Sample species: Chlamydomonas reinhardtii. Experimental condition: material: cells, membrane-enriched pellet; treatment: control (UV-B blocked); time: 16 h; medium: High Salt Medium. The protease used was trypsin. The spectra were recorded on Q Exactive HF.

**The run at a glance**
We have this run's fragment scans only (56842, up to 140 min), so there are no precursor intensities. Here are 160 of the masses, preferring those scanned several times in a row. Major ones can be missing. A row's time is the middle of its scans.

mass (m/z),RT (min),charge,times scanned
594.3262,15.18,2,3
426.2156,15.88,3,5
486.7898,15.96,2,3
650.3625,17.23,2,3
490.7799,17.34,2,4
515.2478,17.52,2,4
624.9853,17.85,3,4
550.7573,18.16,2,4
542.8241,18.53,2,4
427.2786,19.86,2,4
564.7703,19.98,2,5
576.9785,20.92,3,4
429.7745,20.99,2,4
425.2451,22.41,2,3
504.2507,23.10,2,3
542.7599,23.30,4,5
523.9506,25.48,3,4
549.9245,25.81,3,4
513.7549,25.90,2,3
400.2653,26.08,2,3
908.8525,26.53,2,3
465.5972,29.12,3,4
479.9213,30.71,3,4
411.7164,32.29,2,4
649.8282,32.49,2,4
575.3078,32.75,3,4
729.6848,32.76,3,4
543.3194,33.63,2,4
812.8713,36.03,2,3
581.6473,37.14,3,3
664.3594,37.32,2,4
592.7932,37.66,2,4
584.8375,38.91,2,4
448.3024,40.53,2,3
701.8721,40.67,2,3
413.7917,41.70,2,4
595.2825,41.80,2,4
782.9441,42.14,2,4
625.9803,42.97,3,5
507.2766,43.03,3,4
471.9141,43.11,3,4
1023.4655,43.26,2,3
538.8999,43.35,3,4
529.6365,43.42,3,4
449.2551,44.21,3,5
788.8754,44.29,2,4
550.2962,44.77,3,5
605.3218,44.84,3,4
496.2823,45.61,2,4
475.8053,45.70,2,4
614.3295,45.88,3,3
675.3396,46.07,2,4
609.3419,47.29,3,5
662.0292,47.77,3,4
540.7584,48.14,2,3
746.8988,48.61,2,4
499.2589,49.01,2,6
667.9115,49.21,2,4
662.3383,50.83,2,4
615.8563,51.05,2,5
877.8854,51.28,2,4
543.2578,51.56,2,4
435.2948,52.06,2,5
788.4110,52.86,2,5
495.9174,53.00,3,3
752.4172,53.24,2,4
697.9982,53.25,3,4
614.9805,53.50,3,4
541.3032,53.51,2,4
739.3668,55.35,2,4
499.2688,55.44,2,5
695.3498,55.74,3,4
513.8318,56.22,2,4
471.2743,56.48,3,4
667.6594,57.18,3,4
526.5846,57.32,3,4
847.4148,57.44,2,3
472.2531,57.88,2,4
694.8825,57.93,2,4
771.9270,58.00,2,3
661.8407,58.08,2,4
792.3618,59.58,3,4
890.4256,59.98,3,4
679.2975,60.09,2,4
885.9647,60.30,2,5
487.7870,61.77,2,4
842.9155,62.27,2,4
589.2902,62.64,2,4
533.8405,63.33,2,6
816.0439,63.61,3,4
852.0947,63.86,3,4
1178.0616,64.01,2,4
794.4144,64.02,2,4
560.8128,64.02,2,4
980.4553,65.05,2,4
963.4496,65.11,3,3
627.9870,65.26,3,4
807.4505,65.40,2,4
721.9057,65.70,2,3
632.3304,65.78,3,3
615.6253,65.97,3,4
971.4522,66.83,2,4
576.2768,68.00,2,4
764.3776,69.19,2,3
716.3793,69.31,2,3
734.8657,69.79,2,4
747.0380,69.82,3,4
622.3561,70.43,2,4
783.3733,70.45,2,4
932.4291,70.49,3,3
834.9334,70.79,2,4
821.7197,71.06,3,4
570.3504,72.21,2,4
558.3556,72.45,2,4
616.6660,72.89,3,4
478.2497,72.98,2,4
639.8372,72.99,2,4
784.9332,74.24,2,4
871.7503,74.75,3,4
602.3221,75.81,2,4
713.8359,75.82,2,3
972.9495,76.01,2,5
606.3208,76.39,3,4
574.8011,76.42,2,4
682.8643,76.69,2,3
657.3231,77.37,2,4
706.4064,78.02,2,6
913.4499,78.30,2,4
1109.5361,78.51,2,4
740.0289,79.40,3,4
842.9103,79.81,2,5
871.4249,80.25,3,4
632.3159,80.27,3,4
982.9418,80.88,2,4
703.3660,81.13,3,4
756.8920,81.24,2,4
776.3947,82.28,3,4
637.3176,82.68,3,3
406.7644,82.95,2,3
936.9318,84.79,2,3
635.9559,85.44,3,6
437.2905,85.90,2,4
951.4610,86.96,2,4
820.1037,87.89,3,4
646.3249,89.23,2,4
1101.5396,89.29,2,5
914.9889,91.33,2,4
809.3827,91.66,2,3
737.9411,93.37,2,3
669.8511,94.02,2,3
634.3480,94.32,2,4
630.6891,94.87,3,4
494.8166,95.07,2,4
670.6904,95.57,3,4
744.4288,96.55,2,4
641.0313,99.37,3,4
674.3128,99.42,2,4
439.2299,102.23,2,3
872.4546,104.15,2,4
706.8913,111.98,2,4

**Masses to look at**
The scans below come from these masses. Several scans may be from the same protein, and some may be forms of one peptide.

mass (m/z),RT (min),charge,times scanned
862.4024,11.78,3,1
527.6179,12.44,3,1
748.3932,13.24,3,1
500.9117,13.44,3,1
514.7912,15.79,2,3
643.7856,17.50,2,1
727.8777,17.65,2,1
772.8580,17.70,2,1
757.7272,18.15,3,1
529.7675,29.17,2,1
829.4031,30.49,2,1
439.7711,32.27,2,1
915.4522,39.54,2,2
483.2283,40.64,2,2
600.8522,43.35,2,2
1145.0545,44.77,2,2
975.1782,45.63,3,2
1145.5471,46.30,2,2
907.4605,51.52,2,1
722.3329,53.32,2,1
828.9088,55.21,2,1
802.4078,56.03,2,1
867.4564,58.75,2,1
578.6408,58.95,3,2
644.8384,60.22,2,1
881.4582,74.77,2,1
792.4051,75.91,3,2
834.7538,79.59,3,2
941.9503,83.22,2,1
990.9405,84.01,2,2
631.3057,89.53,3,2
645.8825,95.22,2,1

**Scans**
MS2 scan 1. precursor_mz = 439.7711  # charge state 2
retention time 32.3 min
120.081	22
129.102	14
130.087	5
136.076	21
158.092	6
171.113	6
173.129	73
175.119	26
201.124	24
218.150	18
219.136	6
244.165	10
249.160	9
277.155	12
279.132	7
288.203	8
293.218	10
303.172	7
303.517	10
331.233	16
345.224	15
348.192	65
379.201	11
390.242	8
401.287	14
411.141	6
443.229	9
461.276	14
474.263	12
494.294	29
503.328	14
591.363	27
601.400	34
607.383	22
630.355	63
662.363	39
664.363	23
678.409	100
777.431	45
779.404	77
Labelled peaks:
218.150	y2 +AK
331.233	y3 +I
494.294	y4 +Y
607.383	y5 +L
678.409	y6 +A
201.124	b2 +SL
129.102	y1-H2O
130.087	y1-NH3
173.129	a2
244.165	a3
348.192	int ALY
461.276	int LALY
136.076	Imm-Y
Interpretation: SLALYIAK
Match confidence: 0.99
Source protein: Stage V sporulation protein S (CHLRE_06g258850v5, A8HXS7)

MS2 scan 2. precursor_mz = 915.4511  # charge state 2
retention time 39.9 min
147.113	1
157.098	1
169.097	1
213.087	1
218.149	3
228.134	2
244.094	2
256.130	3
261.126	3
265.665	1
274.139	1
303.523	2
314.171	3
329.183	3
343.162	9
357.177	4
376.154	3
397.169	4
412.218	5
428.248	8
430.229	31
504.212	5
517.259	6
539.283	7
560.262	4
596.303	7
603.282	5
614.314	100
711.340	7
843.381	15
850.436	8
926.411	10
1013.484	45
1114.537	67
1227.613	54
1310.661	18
Labelled peaks:
147.113	y1 +K
218.149	y2 +A
430.229	y4 +PD
517.259	y5 +S
614.314	y6 +P
843.381	y8 +ND
1013.484	y10 +GL
1114.537	y11 +T
1227.613	y12 +L
157.098	b2 +VG
228.134	b3 +A
343.162	b4 +D
603.282	b6 +LM(ox)
412.218	y4-H2O
596.303	y6-H2O
711.340	y7-H2O
1310.661	y13-CH4SO
539.283	b6-CH4SO
213.087	int DP
244.094	int GAD
261.126	int LM(ox)
357.177	int GADL
376.154	int DLM(ox)
397.169	int DPSP
Interpretation: VGADLM(ox)LTGLNDPSPDAK
Match confidence: 0.99
Source protein: Eukaryotic translation initiation factor 3 subunit F (CHLRE_16g654500v5, A0A2K3CT30)

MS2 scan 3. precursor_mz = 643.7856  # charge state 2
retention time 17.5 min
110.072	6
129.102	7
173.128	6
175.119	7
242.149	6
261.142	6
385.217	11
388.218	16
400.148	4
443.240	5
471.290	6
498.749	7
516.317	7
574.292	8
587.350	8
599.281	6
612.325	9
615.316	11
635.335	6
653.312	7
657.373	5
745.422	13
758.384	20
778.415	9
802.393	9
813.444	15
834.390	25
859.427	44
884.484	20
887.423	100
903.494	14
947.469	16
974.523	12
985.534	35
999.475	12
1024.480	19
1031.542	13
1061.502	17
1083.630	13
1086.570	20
Labelled peaks:
400.148	y3 +HED
385.217	b3 +LRD
758.384	b6 +PFE
887.423	b7 +E
1024.480	b8 +H
859.427	a7
110.072	Imm-H
Interpretation: LRDPFEEHED
Match confidence: 0.90
Source protein: Protein PsbN (psbN, Q06480)

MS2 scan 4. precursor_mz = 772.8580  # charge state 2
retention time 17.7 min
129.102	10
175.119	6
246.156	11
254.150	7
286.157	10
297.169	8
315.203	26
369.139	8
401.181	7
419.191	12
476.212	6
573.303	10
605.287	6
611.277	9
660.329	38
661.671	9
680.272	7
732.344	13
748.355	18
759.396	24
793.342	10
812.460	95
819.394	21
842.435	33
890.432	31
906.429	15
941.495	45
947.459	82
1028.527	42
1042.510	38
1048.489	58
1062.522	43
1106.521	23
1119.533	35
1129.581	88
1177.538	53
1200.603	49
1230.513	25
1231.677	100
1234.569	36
Labelled peaks:
315.203	y3 +PAK
573.303	y6 +SGN
660.329	y7 +S
759.396	y8 +V
906.429	y9 +M(ox)
419.191	b3 +(fo)-FKD
476.212	b4 +G
1230.513	b11
129.102	y1-H2O
842.435	y9-CH4SO
1062.522	y11-CH4SO
1177.538	y12-CH4SO
286.157	b2-H2O
401.181	b3-H2O
Interpretation: (fo)-FKDGYM(ox)VSSGNPAK
Match confidence: 0.35
Source protein: 40S ribosomal protein S3 (CHLRE_02g102250v5, A0A2K3E2C7), if the peptide is right

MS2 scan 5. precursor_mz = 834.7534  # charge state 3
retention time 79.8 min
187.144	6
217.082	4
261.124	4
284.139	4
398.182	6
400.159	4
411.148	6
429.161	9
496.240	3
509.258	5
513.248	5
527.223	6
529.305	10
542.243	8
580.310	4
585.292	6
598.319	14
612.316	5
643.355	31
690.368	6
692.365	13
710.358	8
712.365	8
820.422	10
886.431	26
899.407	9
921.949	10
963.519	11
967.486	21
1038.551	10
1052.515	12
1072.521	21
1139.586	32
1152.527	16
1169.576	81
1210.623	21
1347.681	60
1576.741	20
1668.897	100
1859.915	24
Labelled peaks:
643.355	y5
886.431	y7 +NE
1072.521	y8 +W
1169.576	y9 +P
585.292	y9^2
1576.741	y12 +PYF
1859.915	b16
921.949	b16-NH3^2
187.144	a2
398.182	int PWN
527.223	int PWNE
598.319	int PGKESV
Interpretation: TLNPGKESVPYFPWNEPWNKV
Match confidence: 0.90
Source protein: Chlorophyll a-b binding protein, chloroplastic (CHLRE_12g508750v5, A8IKC8)

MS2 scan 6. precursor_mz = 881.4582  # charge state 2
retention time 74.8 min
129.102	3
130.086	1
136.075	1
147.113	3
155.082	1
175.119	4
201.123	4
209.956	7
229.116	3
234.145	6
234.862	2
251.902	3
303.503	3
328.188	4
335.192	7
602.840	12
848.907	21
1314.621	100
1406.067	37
Labelled peaks:
147.113	y1 +K
234.145	y2 +S
335.192	y3 +T
602.840	y10^2
229.116	b2 +(fo)-SI
328.188	b3 +V
1314.621	b11
129.102	y1-H2O
130.086	y1-NH3
201.123	a2
Interpretation: (fo)-SIVDDLRPEFNITSK
Match confidence: 0.85
Source protein: Small ribosomal subunit protein RACK1 (GBLP, P25387)

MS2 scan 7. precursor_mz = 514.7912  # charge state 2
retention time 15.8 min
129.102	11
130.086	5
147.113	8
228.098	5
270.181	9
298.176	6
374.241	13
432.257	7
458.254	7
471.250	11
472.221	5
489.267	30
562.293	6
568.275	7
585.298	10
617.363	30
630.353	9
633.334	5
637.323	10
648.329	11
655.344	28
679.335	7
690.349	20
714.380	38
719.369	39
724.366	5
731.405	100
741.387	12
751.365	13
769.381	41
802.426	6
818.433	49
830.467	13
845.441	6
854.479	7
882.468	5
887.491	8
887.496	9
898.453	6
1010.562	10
Labelled peaks:
147.113	y1 +K
374.241	y3 +NL
489.267	y4 +D
617.363	y5 +K
731.405	y6 +N
830.467	y7 +V
887.496	y8 +G
298.176	b3 +(fo)-LGV
655.344	b6 +NKD
769.381	b7 +N
882.468	b8 +L
129.102	y1-H2O
130.086	y1-NH3
714.380	y6-NH3
270.181	a3
741.387	a7
854.479	a8
Interpretation: (fo)-LGVNKDNLK
Match confidence: 0.90
Source protein: Chlorophyll a-b binding protein, chloroplastic (CHLRE_12g508750v5, A8IKC8)

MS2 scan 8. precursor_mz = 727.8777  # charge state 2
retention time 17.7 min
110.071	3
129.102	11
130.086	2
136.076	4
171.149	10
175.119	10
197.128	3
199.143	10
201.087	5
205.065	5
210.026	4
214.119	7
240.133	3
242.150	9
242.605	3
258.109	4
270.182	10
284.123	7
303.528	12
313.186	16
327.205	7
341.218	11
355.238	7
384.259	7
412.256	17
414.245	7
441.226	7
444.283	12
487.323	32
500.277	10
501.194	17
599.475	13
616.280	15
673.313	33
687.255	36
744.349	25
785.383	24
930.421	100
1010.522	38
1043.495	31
Labelled peaks:
673.313	y7
744.349	y8 +A
930.421	y10 +GE
1043.495	y11 +L
199.143	b2 +VV
270.182	b3 +A
341.218	b4 +A
412.256	b5 +A
129.102	y1-H2O
130.086	y1-NH3
171.149	a2
384.259	a5
201.087	int EA
214.119	int AAA
242.150	int VAA
258.109	int GEA
284.123	int ADP
313.186	int VAAA
Interpretation: VVAAALGEAGADADPK
Match confidence: 0.90
Source protein: Ketoreductase domain-containing protein (CHLRE_10g442200v5, A8II92)

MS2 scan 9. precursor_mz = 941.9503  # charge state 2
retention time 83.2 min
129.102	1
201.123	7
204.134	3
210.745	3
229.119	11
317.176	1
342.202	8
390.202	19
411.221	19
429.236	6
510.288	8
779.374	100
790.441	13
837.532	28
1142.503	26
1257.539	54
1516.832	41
Labelled peaks:
204.134	y2 +GK
779.374	y6
229.119	b2 +DL
342.202	b3 +L
429.236	b4 +S
129.102	y1-H2O
411.221	b4-H2O
510.288	b5-H2O
201.123	a2
Interpretation: DLLSVVSC(cam)TEPYEWGK
Match confidence: 0.90
Source protein: Carbamoyl phosphate synthase arginine-specific small chain (CHLRE_06g308500v5, A8IMN5)

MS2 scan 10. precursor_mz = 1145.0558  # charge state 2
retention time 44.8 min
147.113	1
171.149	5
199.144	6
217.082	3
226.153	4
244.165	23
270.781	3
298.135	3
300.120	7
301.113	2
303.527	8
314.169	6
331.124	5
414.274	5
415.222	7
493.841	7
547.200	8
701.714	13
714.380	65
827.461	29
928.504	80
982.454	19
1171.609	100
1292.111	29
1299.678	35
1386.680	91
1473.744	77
Labelled peaks:
147.113	y1 +K
244.165	y2 +P
414.274	y4 +GL
714.380	y7 +GEN
827.461	y8 +I
928.504	y9 +T
1171.609	y11 +GW
1299.678	y13 +GA
1386.680	y14 +S
1473.744	y15 +S
199.144	b2 +VV
314.169	b3 +D
415.222	b4 +T
226.153	y2-H2O
171.149	a2
217.082	int DT
301.113	int NDA
331.124	int TND
Interpretation: VVDTTNDASSGAGWTIGENGLPK
Match confidence: 0.99
Source protein: Uncharacterized protein (CHLRE_13g573400v5, A8HSV0)

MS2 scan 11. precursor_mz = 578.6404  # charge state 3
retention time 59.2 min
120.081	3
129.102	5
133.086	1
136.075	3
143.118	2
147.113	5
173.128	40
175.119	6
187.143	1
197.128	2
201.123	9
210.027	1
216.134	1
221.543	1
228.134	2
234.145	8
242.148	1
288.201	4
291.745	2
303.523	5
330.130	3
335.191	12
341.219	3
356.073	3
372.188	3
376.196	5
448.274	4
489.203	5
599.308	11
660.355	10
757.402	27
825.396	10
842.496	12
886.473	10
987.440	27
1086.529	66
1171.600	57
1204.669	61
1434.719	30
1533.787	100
Against scan 6, this peptide measures about 28.00 Da lighter. The peaks in common include scan 6's y1, y2 and y3.
Labelled peaks:
147.113	y1 +K
234.145	y2 +S
335.191	y3 +T
448.274	y4 +I
1204.669	y10
660.355	y11^2 +D
1434.719	y12 +D
1533.787	y13 +V
201.123	b2 +SI
129.102	y1-H2O
216.134	y2-H2O
173.128	a2
228.134	int NI
330.130	int VDD
120.081	Imm-F
Interpretation: SIVDDLRPEFNITSK
Match confidence: 0.99
Source protein: Small ribosomal subunit protein RACK1 (GBLP, P25387)

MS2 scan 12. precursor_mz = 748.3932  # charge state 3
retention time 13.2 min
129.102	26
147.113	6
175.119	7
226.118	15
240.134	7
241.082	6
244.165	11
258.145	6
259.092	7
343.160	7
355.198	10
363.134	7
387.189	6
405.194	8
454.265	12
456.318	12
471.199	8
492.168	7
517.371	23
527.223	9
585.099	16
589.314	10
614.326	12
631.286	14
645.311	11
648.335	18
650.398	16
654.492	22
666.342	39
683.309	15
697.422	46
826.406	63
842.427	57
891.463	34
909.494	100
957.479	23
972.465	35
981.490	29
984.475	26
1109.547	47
Labelled peaks:
147.113	y1 +K
244.165	y2 +P
697.422	y6
909.494	y8 +PD
343.160	b4
981.490	b10
1109.547	b11 +Q
129.102	a2
355.198	int PEK
454.265	int PEKV
666.342	int PDPEKV
Interpretation: GVGELKPGENQPQPDPEKVPK
Match confidence: 0.90
Source protein: Uncharacterized protein (CHLRE_06g259850v5, A8HXM1)

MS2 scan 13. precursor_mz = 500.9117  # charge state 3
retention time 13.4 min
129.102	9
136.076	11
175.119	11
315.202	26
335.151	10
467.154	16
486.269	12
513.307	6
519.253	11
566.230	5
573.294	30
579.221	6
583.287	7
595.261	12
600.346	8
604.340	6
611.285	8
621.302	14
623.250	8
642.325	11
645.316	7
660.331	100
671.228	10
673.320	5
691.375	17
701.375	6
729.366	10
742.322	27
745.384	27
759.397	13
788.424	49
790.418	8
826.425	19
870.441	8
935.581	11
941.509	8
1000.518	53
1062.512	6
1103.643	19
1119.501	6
Labelled peaks:
315.202	y3 +PAK
486.269	y5 +GN
573.294	y6 +S
660.331	y7 +S
759.397	y8 +V
611.285	b5
742.322	b6 +M
129.102	y1-H2O
642.325	y7-H2O
583.287	a5
136.076	Imm-Y
Interpretation: FKDGYMVSSGNPAK
Match confidence: 0.90
Source protein: 40S ribosomal protein S3 (CHLRE_02g102250v5, A0A2K3E2C7)

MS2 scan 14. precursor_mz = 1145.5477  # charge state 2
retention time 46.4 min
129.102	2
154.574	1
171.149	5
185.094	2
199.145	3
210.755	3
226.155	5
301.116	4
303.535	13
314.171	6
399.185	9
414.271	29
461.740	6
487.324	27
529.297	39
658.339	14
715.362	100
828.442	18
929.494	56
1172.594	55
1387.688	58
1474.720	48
Against scan 10, this peptide measures about 0.98 Da heavier. Shared peaks include scan 10's b2, b3 and y4. Shifted by that mass: that scan's y7 to 715.362, y8 to 828.442, y9 to 929.494, y11 to 1172.594, y14 to 1387.688.
Labelled peaks:
414.271	y4
529.297	y5 +N(deam)
658.339	y6 +E
715.362	y7 +G
828.442	y8 +I
929.494	y9 +T
1172.594	y11 +GW
1387.688	y14 +SGA
1474.720	y15 +S
199.145	b2 +VV
314.171	b3 +D
129.102	y1-H2O
226.155	y2-H2O
171.149	a2
301.116	int NDA
Interpretation: VVDTTNDASSGAGWTIGEN(deam)GLPK
Match confidence: 0.99
Source protein: Uncharacterized protein (CHLRE_13g573400v5, A8HSV0)

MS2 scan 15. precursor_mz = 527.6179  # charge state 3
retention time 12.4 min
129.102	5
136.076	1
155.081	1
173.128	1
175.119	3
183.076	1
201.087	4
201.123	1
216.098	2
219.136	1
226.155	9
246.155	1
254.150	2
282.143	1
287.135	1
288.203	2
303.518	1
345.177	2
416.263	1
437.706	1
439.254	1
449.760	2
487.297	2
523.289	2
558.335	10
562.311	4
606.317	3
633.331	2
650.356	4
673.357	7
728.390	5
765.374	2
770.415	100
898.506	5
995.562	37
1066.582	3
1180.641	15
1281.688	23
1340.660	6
Labelled peaks:
175.119	y1 +R
246.155	y2 +A
416.263	y4 +AV
487.297	y5 +A
558.335	y6 +A
673.357	y7 +D
770.415	y8 +P
898.506	y9 +K
449.760	y9^2
995.562	y10 +P
562.311	y12^2 +GA
1180.641	y13 +G
1281.688	y14 +T
201.087	b2 +EA
183.076	b2-H2O
282.143	b3-H2O
173.128	int VT-CO
201.123	int VT
216.098	int TGG
226.155	int PK
287.135	int TGGA
Interpretation: EAVTGGAPKPDAAAVAR
Match confidence: 0.99
Source protein: Serine incorporator (CHLRE_09g412803v5, A0A2K3DFS8)

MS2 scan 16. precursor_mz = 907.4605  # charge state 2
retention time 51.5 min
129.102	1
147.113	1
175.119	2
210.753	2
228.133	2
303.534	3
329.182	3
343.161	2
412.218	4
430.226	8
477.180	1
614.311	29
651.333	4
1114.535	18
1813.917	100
Relative to scan 2, this peptide measures about 15.98 Da lighter. Recurring here: that scan's b3, b4, y1, y4, y6 and y11.
Labelled peaks:
147.113	y1 +K
430.226	y4 +PDA
614.311	y6 +PS
1114.535	y11
228.133	b3 +VGA
343.161	b4 +D
412.218	y4-H2O
129.102	a2
Interpretation: VGADLMLTGLNDPSPDAK
Match confidence: 0.90
Source protein: Eukaryotic translation initiation factor 3 subunit F (CHLRE_16g654500v5, A0A2K3CT30)

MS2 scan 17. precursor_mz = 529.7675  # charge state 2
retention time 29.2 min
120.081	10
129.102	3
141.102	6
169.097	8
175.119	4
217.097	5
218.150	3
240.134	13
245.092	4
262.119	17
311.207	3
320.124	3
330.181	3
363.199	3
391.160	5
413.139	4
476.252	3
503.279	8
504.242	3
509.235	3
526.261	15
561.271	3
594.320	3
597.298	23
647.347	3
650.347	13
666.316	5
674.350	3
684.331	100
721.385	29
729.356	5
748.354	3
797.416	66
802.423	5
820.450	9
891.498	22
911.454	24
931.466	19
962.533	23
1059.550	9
Labelled peaks:
175.119	y1 +R
363.199	y3 +TS
526.261	y4 +Y
597.298	y5 +A
684.331	y6 +S
797.416	y7 +I
911.454	y8 +N
262.119	b2 +FN
509.235	y4-NH3
666.316	y6-H2O
245.092	b2-NH3
120.081	Imm-F
Interpretation: FNISAYTSR
Match confidence: 0.99
Source protein: Eukaryotic translation initiation factor 3 subunit F (CHLRE_16g654500v5, A0A2K3CT30)
Likely co-fragmented peptide: PAAVAFGDIAK/2 at m/z 530.30, with b2 169.097, y2 218.150, b3 240.134, y5 503.279, y6 650.347, y7 721.385, b8 729.356, y9 891.498, y10 962.533

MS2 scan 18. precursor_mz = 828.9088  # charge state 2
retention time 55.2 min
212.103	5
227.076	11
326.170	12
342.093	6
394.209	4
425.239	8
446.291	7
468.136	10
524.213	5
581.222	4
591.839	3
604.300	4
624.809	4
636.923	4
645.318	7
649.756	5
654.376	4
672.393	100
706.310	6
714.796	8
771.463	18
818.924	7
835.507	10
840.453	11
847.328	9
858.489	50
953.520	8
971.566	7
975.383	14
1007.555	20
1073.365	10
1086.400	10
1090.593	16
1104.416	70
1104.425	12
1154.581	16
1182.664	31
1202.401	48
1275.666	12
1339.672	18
Labelled peaks:
835.507	y7
1007.555	y9 +GD
1154.581	y10 +M(ox)
1339.672	y12 +GQ
1090.593	y10-CH4SO
1275.666	y12-CH4SO
Interpretation: AVM(ox)GQM(ox)GDYLLSALR
Match confidence: 0.65
Source protein: Bacterial surface antigen (D15) domain-containing protein (CHLRE_06g308900v5, A0A2K3DRJ6), if the peptide is right

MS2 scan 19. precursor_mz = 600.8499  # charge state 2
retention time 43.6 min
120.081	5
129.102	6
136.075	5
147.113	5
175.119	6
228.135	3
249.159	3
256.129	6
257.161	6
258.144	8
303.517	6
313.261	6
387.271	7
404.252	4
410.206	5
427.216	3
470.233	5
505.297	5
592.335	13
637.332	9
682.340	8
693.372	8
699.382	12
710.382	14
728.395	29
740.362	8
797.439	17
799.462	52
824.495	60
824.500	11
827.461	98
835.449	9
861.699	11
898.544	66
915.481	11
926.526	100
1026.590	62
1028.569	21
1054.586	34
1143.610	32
Labelled peaks:
147.113	y1 +K
728.395	b6
827.461	b7 +V
926.526	b8 +V
1054.586	b9 +Q
129.102	y1-H2O
257.161	y2-H2O
258.144	y2-NH3
410.206	b3-NH3
710.382	b6-H2O
799.462	a7
1026.590	a9
592.335	prec-NH3^2
Interpretation: (fo)-IRELTSVVQK
Match confidence: 0.30
Source protein: 40S ribosomal protein S3 (CHLRE_02g102250v5, A0A2K3E2C7), if the peptide is right

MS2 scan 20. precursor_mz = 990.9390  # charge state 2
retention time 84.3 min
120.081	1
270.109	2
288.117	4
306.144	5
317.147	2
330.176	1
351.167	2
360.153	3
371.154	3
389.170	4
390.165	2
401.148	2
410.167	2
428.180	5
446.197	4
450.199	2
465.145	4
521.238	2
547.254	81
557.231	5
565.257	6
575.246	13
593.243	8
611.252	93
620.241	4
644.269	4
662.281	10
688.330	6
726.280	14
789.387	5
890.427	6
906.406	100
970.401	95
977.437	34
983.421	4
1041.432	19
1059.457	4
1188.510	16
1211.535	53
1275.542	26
Labelled peaks:
351.167	y3 +GM(ox)K
611.252	y5 +PM(diox)
726.280	y6 +D
970.401	y8 +PF
1041.432	y9 +A
1188.510	y10 +F
1275.542	y11 +S
288.117	b3 +TGE
389.170	b4 +T
450.199	y4-CH4SO
547.254	y5-CH4SO
662.281	y6-CH4SO
906.406	y8-CH4SO
977.437	y9-CH4SO
1211.535	y11-CH4SO
270.109	b3-H2O
371.154	b4-H2O
428.180	b5-H2O
575.246	b6-H2O
688.330	b7-H2O
306.144	int TGF
360.153	int PFD
465.145	int PM(diox)GM(ox)
620.241	int PFDPM(diox)
120.081	Imm-F
Interpretation: TGETGFLSFAPFDPM(diox)GM(ox)K
Match confidence: 0.85
Source protein: Chlorophyll a-b binding protein, chloroplastic (CHLRE_12g508750v5, A8IKC8)

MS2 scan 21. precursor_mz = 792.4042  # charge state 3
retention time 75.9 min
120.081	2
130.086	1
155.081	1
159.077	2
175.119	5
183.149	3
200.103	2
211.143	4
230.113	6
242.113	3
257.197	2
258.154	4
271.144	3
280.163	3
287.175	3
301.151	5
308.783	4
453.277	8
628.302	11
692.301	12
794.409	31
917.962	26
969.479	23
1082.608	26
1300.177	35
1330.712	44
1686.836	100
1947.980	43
Labelled peaks:
175.119	y1 +R
1330.712	y11
1686.836	y15
159.077	b2 +SA
230.113	b3 +A
301.151	b4 +A
242.113	int PGS
120.081	Imm-F
Interpretation: SAAAQLFPGSDIEVFPADLRDR
Match confidence: 0.90
Source protein: NAD(P)-binding domain-containing protein (CHLRE_03g181250v5, A0A2K3DXT0)

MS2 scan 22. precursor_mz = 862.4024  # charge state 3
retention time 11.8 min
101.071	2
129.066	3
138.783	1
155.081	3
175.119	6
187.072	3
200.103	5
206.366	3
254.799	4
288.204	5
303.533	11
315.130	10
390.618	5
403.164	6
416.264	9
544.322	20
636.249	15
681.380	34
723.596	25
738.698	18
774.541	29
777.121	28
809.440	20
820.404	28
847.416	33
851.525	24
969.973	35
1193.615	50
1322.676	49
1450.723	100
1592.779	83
Labelled peaks:
175.119	y1 +R
288.204	y2 +L
416.264	y3 +Q
544.322	y4 +Q
681.380	y5 +H
809.440	y6 +Q
1193.615	y9 +QQQ
1450.723	y11 +EQ
1592.779	y13 +AA
847.416	y14^2 +T
969.973	y17^2 +SSA
129.066	b2 +GA
200.103	b3 +A
315.130	b4 +D
101.071	a2
187.072	int AD
Interpretation: GAADSSASSSATAAEQQQQQHQQLR
Match confidence: 0.99
Source protein: Uncharacterized protein (CHLRE_03g148150v5, A0A2K3DVI1)

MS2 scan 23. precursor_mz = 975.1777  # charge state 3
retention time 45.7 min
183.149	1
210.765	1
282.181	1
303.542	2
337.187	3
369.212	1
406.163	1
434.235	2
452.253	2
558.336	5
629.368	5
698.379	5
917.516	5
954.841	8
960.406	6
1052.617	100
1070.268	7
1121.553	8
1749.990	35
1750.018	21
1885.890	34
Labelled peaks:
558.336	y6
629.368	y7 +A
1052.617	y11
1749.990	y18
282.181	b3 +API
369.212	b4 +S
452.253	b5-H2O
Interpretation: APISTVDDVEM(ox)PIGSQSKPQVVAGALAAR
Match confidence: 0.60
Source protein: Stage V sporulation protein S (CHLRE_06g258850v5, A8HXS7), if the peptide is right

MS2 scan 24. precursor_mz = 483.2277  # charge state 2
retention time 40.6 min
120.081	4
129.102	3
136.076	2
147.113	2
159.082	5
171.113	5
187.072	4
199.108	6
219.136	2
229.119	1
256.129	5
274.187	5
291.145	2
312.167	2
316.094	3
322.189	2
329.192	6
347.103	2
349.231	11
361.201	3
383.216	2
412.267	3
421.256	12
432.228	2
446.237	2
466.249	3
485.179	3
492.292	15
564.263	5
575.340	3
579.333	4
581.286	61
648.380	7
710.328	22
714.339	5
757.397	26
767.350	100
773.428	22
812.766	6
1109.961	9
Labelled peaks:
322.189	y2 +FR
767.350	y7
199.108	b2 +TP
361.201	y3-H2O
171.113	a2
120.081	Imm-F
Interpretation: TPSPM(ox)GGFR
Match confidence: 0.60
Source protein: Uncharacterized protein (CHLRE_02g079250v5, A0A2K3E0F0), if the peptide is right

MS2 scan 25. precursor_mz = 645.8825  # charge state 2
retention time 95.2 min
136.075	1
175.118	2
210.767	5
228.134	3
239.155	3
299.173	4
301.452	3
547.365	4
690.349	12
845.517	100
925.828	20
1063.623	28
Labelled peaks:
175.118	y1 +R
845.517	y7
1063.623	y9 +AF
228.134	b2 +IN
299.173	b3 +A
Interpretation: INAFPSIFLLR
Match confidence: 0.90
Source protein: Thioredoxin domain-containing protein (CHLRE_17g712850v5, A0A2K3CPQ8)

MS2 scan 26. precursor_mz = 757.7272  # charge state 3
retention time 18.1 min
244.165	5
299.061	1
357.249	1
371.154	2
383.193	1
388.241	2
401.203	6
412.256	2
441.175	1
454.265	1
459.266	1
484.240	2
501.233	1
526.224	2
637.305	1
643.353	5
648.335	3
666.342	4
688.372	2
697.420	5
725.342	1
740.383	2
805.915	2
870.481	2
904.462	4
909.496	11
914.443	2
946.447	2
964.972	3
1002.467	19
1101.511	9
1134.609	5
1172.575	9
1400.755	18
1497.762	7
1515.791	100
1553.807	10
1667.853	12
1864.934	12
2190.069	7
Labelled peaks:
244.165	y2 +PK
697.420	y6
909.496	y8 +PD
1134.609	y10 +PQ
371.154	b4
484.240	b5 +L
964.972	b18^2
Interpretation: (fo)-GVGELKPGENQPQPDPEKVPK
Match confidence: 0.35
Source protein: Uncharacterized protein (CHLRE_06g259850v5, A8HXM1), if the peptide is right

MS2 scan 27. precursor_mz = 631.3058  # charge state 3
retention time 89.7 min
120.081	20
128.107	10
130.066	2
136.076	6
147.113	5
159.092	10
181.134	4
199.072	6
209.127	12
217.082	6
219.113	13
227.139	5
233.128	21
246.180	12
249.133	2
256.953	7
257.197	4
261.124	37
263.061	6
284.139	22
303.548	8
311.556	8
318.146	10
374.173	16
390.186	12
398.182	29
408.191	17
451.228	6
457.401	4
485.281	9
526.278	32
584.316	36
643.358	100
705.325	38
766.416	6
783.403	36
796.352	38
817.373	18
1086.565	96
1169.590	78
Labelled peaks:
246.180	y2 +KV
643.358	y5 +PWN
1169.590	y9
217.082	b2 +ES
199.072	b2-H2O
705.325	b6-H2O
398.182	int PWN
408.191	int PYF
526.278	int PWNK
120.081	Imm-F
136.076	Imm-Y
159.092	Imm-W
Interpretation: ESVPYFPWNEPWNKV
Match confidence: 0.90
Source protein: Chlorophyll a-b binding protein, chloroplastic (CHLRE_12g508750v5, A8IKC8)

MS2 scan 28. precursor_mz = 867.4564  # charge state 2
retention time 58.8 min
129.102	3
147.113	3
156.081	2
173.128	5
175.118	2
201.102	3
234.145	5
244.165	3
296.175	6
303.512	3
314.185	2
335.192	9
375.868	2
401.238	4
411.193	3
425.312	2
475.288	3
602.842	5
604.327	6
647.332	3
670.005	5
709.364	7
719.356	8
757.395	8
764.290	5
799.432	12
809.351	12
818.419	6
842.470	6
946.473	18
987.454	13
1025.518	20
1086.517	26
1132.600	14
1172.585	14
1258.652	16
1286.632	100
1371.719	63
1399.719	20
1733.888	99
The same neutral mass as scan 11, at another charge and at about the same time. Shared peaks include scan 11's y1, y2 and y3.
Labelled peaks:
147.113	y1 +K
234.145	y2 +S
335.192	y3 +T
602.842	y10^2
799.432	b7
1025.518	b9 +PE
1172.585	b10 +F
1286.632	b11 +N
1399.719	b12 +I
129.102	y1-H2O
173.128	a2
1371.719	a12
Interpretation: SIVDDLRPEFNITSK
Match confidence: 0.99
Source protein: Small ribosomal subunit protein RACK1 (GBLP, P25387)

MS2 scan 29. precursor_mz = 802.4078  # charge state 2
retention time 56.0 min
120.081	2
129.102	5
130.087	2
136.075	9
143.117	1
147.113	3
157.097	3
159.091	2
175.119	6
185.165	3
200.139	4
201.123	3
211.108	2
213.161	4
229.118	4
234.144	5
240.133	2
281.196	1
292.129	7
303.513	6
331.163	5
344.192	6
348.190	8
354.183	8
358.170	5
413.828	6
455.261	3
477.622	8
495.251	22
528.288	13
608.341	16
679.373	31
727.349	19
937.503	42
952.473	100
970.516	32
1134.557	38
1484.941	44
Labelled peaks:
147.113	y1 +K
234.144	y2 +S
348.190	y3 +N
495.251	y4 +F
608.341	y5 +L
679.373	y6 +A
970.516	y8 +QY
157.097	b2 +VG
358.170	b5 +GSG
130.087	y1-NH3
331.163	y3-NH3
952.473	y8-H2O
129.102	a2
292.129	int YQ
120.081	Imm-F
136.075	Imm-Y
Interpretation: VGGSGLYQYALFNSK
Match confidence: 0.99
Source protein: Pherophorin domain-containing protein (CHLRE_07g330750v5, A0A2K3DJV6)

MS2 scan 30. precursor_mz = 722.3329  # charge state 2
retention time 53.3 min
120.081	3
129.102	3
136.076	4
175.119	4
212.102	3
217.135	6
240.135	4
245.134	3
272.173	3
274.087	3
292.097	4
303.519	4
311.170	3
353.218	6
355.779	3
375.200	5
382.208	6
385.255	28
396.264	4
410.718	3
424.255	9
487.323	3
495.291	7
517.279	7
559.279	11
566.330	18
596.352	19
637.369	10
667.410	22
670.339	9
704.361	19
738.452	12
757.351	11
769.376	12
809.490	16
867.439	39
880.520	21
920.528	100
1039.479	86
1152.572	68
Labelled peaks:
175.119	y1 +R
385.255	y3 +PL
704.361	y6 +GFD
867.439	y7 +Y
1039.479	y9 +GD
1152.572	y10 +L
292.097	b3 +GSM(ox)
274.087	b3-H2O
120.081	Imm-F
136.076	Imm-Y
Interpretation: GSM(ox)LGDYGFDPLR
Match confidence: 0.99
Source protein: Chlorophyll a-b binding protein, chloroplastic (CHLRE_12g508750v5, A8IKC8)

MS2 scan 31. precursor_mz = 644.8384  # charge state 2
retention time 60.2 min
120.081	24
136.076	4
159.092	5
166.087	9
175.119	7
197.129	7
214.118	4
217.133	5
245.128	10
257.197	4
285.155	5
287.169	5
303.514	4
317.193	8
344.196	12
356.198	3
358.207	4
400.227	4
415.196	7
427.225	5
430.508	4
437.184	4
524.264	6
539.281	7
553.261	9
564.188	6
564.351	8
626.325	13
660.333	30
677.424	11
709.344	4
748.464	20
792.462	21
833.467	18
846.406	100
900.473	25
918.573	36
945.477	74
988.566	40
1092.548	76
Labelled peaks:
175.119	y1 +R
317.193	y3 +AA
660.333	y6 +VED
846.406	y7 +W
945.477	y8 +V
1092.548	y9 +F
197.129	b2 +VP
344.196	b3 +F
415.196	y4-NH3
217.133	int PF-CO
245.128	int PF
120.081	Imm-F
159.092	Imm-W
Interpretation: VPFVWVEDAAR
Match confidence: 0.99
Source protein: Ketoreductase domain-containing protein (CHLRE_10g442200v5, A8II92)

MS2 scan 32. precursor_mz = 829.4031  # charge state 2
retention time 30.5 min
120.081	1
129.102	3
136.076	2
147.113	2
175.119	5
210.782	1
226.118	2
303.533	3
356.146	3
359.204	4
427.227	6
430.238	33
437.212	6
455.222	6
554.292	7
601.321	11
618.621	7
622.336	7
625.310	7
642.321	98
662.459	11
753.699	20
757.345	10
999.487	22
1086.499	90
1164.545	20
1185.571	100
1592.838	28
Labelled peaks:
175.119	y1 +R
359.204	y3 +PS
430.238	y4 +A
642.321	y6 +PD
757.345	y7 +D
999.487	y9 +EL
1086.499	y10 +S
1185.571	y11 +V
455.222	b6-H2O
554.292	b7-H2O
Interpretation: AGTGSVVSELDPDAPSR
Match confidence: 0.99
Source protein: Nuclear pore complex protein (CHLRE_10g425675v5, A0A2K3D9H2)

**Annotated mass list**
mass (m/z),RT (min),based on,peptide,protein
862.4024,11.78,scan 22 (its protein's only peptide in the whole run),GAADSSASSSATAAEQQQQQHQQLR,Uncharacterized protein (A0A2K3DVI1) (rests on one peptide)
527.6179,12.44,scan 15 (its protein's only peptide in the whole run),EAVTGGAPKPDAAAVAR,Serine incorporator (A0A2K3DFS8) (rests on one peptide)
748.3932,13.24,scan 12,GVGELKPGENQPQPDPEKVPK,Uncharacterized protein (A8HXM1)
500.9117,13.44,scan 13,FKDGYMVSSGNPAK,40S ribosomal protein S3 (A0A2K3E2C7)
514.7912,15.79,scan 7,(fo)-LGVNKDNLK,"Chlorophyll a-b binding protein, chloroplastic (A8IKC8)"
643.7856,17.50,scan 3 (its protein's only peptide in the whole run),LRDPFEEHED,psbN (rests on one peptide)
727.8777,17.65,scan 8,VVAAALGEAGADADPK,Ketoreductase domain-containing protein (A8II92)
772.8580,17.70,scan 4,(fo)-FKDGYM(ox)VSSGNPAK (only a guess),"40S ribosomal protein S3 (A0A2K3E2C7), if the peptide is right"
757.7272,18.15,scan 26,(fo)-GVGELKPGENQPQPDPEKVPK (only a guess),"Uncharacterized protein (A8HXM1), if the peptide is right"
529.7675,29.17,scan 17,FNISAYTSR,Eukaryotic translation initiation factor 3 subunit F (A0A2K3CT30)
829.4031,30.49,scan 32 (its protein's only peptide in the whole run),AGTGSVVSELDPDAPSR,Nuclear pore complex protein (A0A2K3D9H2) (rests on one peptide)
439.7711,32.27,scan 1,SLALYIAK,Stage V sporulation protein S (A8HXS7)
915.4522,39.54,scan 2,VGADLM(ox)LTGLNDPSPDAK,Eukaryotic translation initiation factor 3 subunit F (A0A2K3CT30)
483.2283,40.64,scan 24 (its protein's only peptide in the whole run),TPSPM(ox)GGFR (uncertain),"Uncharacterized protein (A0A2K3E0F0), if the peptide is right (rests on one peptide)"
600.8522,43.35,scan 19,(fo)-IRELTSVVQK (only a guess),"40S ribosomal protein S3 (A0A2K3E2C7), if the peptide is right"
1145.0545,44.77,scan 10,VVDTTNDASSGAGWTIGENGLPK,Uncharacterized protein (A8HSV0)
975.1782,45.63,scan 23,APISTVDDVEM(ox)PIGSQSKPQVVAGALAAR (uncertain),"Stage V sporulation protein S (A8HXS7), if the peptide is right"
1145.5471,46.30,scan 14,VVDTTNDASSGAGWTIGEN(deam)GLPK,Uncharacterized protein (A8HSV0)
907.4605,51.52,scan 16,VGADLMLTGLNDPSPDAK,Eukaryotic translation initiation factor 3 subunit F (A0A2K3CT30)
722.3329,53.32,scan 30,GSM(ox)LGDYGFDPLR,"Chlorophyll a-b binding protein, chloroplastic (A8IKC8)"
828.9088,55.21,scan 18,AVM(ox)GQM(ox)GDYLLSALR (uncertain),"Bacterial surface antigen (D15) domain-containing protein (A0A2K3DRJ6), if the peptide is right"
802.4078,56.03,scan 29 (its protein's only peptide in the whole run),VGGSGLYQYALFNSK,Pherophorin domain-containing protein (A0A2K3DJV6) (rests on one peptide)
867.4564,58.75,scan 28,SIVDDLRPEFNITSK,GBLP
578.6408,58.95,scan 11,SIVDDLRPEFNITSK,GBLP
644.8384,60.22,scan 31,VPFVWVEDAAR,Ketoreductase domain-containing protein (A8II92)
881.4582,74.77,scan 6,(fo)-SIVDDLRPEFNITSK,GBLP
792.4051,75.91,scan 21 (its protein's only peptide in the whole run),SAAAQLFPGSDIEVFPADLRDR,NAD(P)-binding domain-containing protein (A0A2K3DXT0) (rests on one peptide)
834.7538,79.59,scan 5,TLNPGKESVPYFPWNEPWNKV,"Chlorophyll a-b binding protein, chloroplastic (A8IKC8)"
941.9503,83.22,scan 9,DLLSVVSC(cam)TEPYEWGK,Carbamoyl phosphate synthase arginine-specific small chain (A8IMN5)
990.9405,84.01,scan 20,TGETGFLSFAPFDPM(diox)GM(ox)K,"Chlorophyll a-b binding protein, chloroplastic (A8IKC8)"
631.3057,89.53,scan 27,ESVPYFPWNEPWNKV,"Chlorophyll a-b binding protein, chloroplastic (A8IKC8)"
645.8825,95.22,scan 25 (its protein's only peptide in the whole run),INAFPSIFLLR,Thioredoxin domain-containing protein (A0A2K3CPQ8) (rests on one peptide)

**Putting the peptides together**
- Scans 2, 16 and 17: 2 peptides of Eukaryotic translation initiation factor 3 subunit F (CHLRE_16g654500v5, A0A2K3CT30). These scans cover residues 133-141 and 169-186 of its 291 residues.
- Scans 5, 7, 20, 27 and 30: 5 peptides of Chlorophyll a-b binding protein, chloroplastic (CHLRE_12g508750v5, A8IKC8). These scans cover residues 43-64, 132-149 and 226-246 of its 246 residues.
- Scans 8 and 31: 2 peptides of Ketoreductase domain-containing protein (CHLRE_10g442200v5, A8II92). These scans cover residues 258-268 and 431-446 of its 465 residues.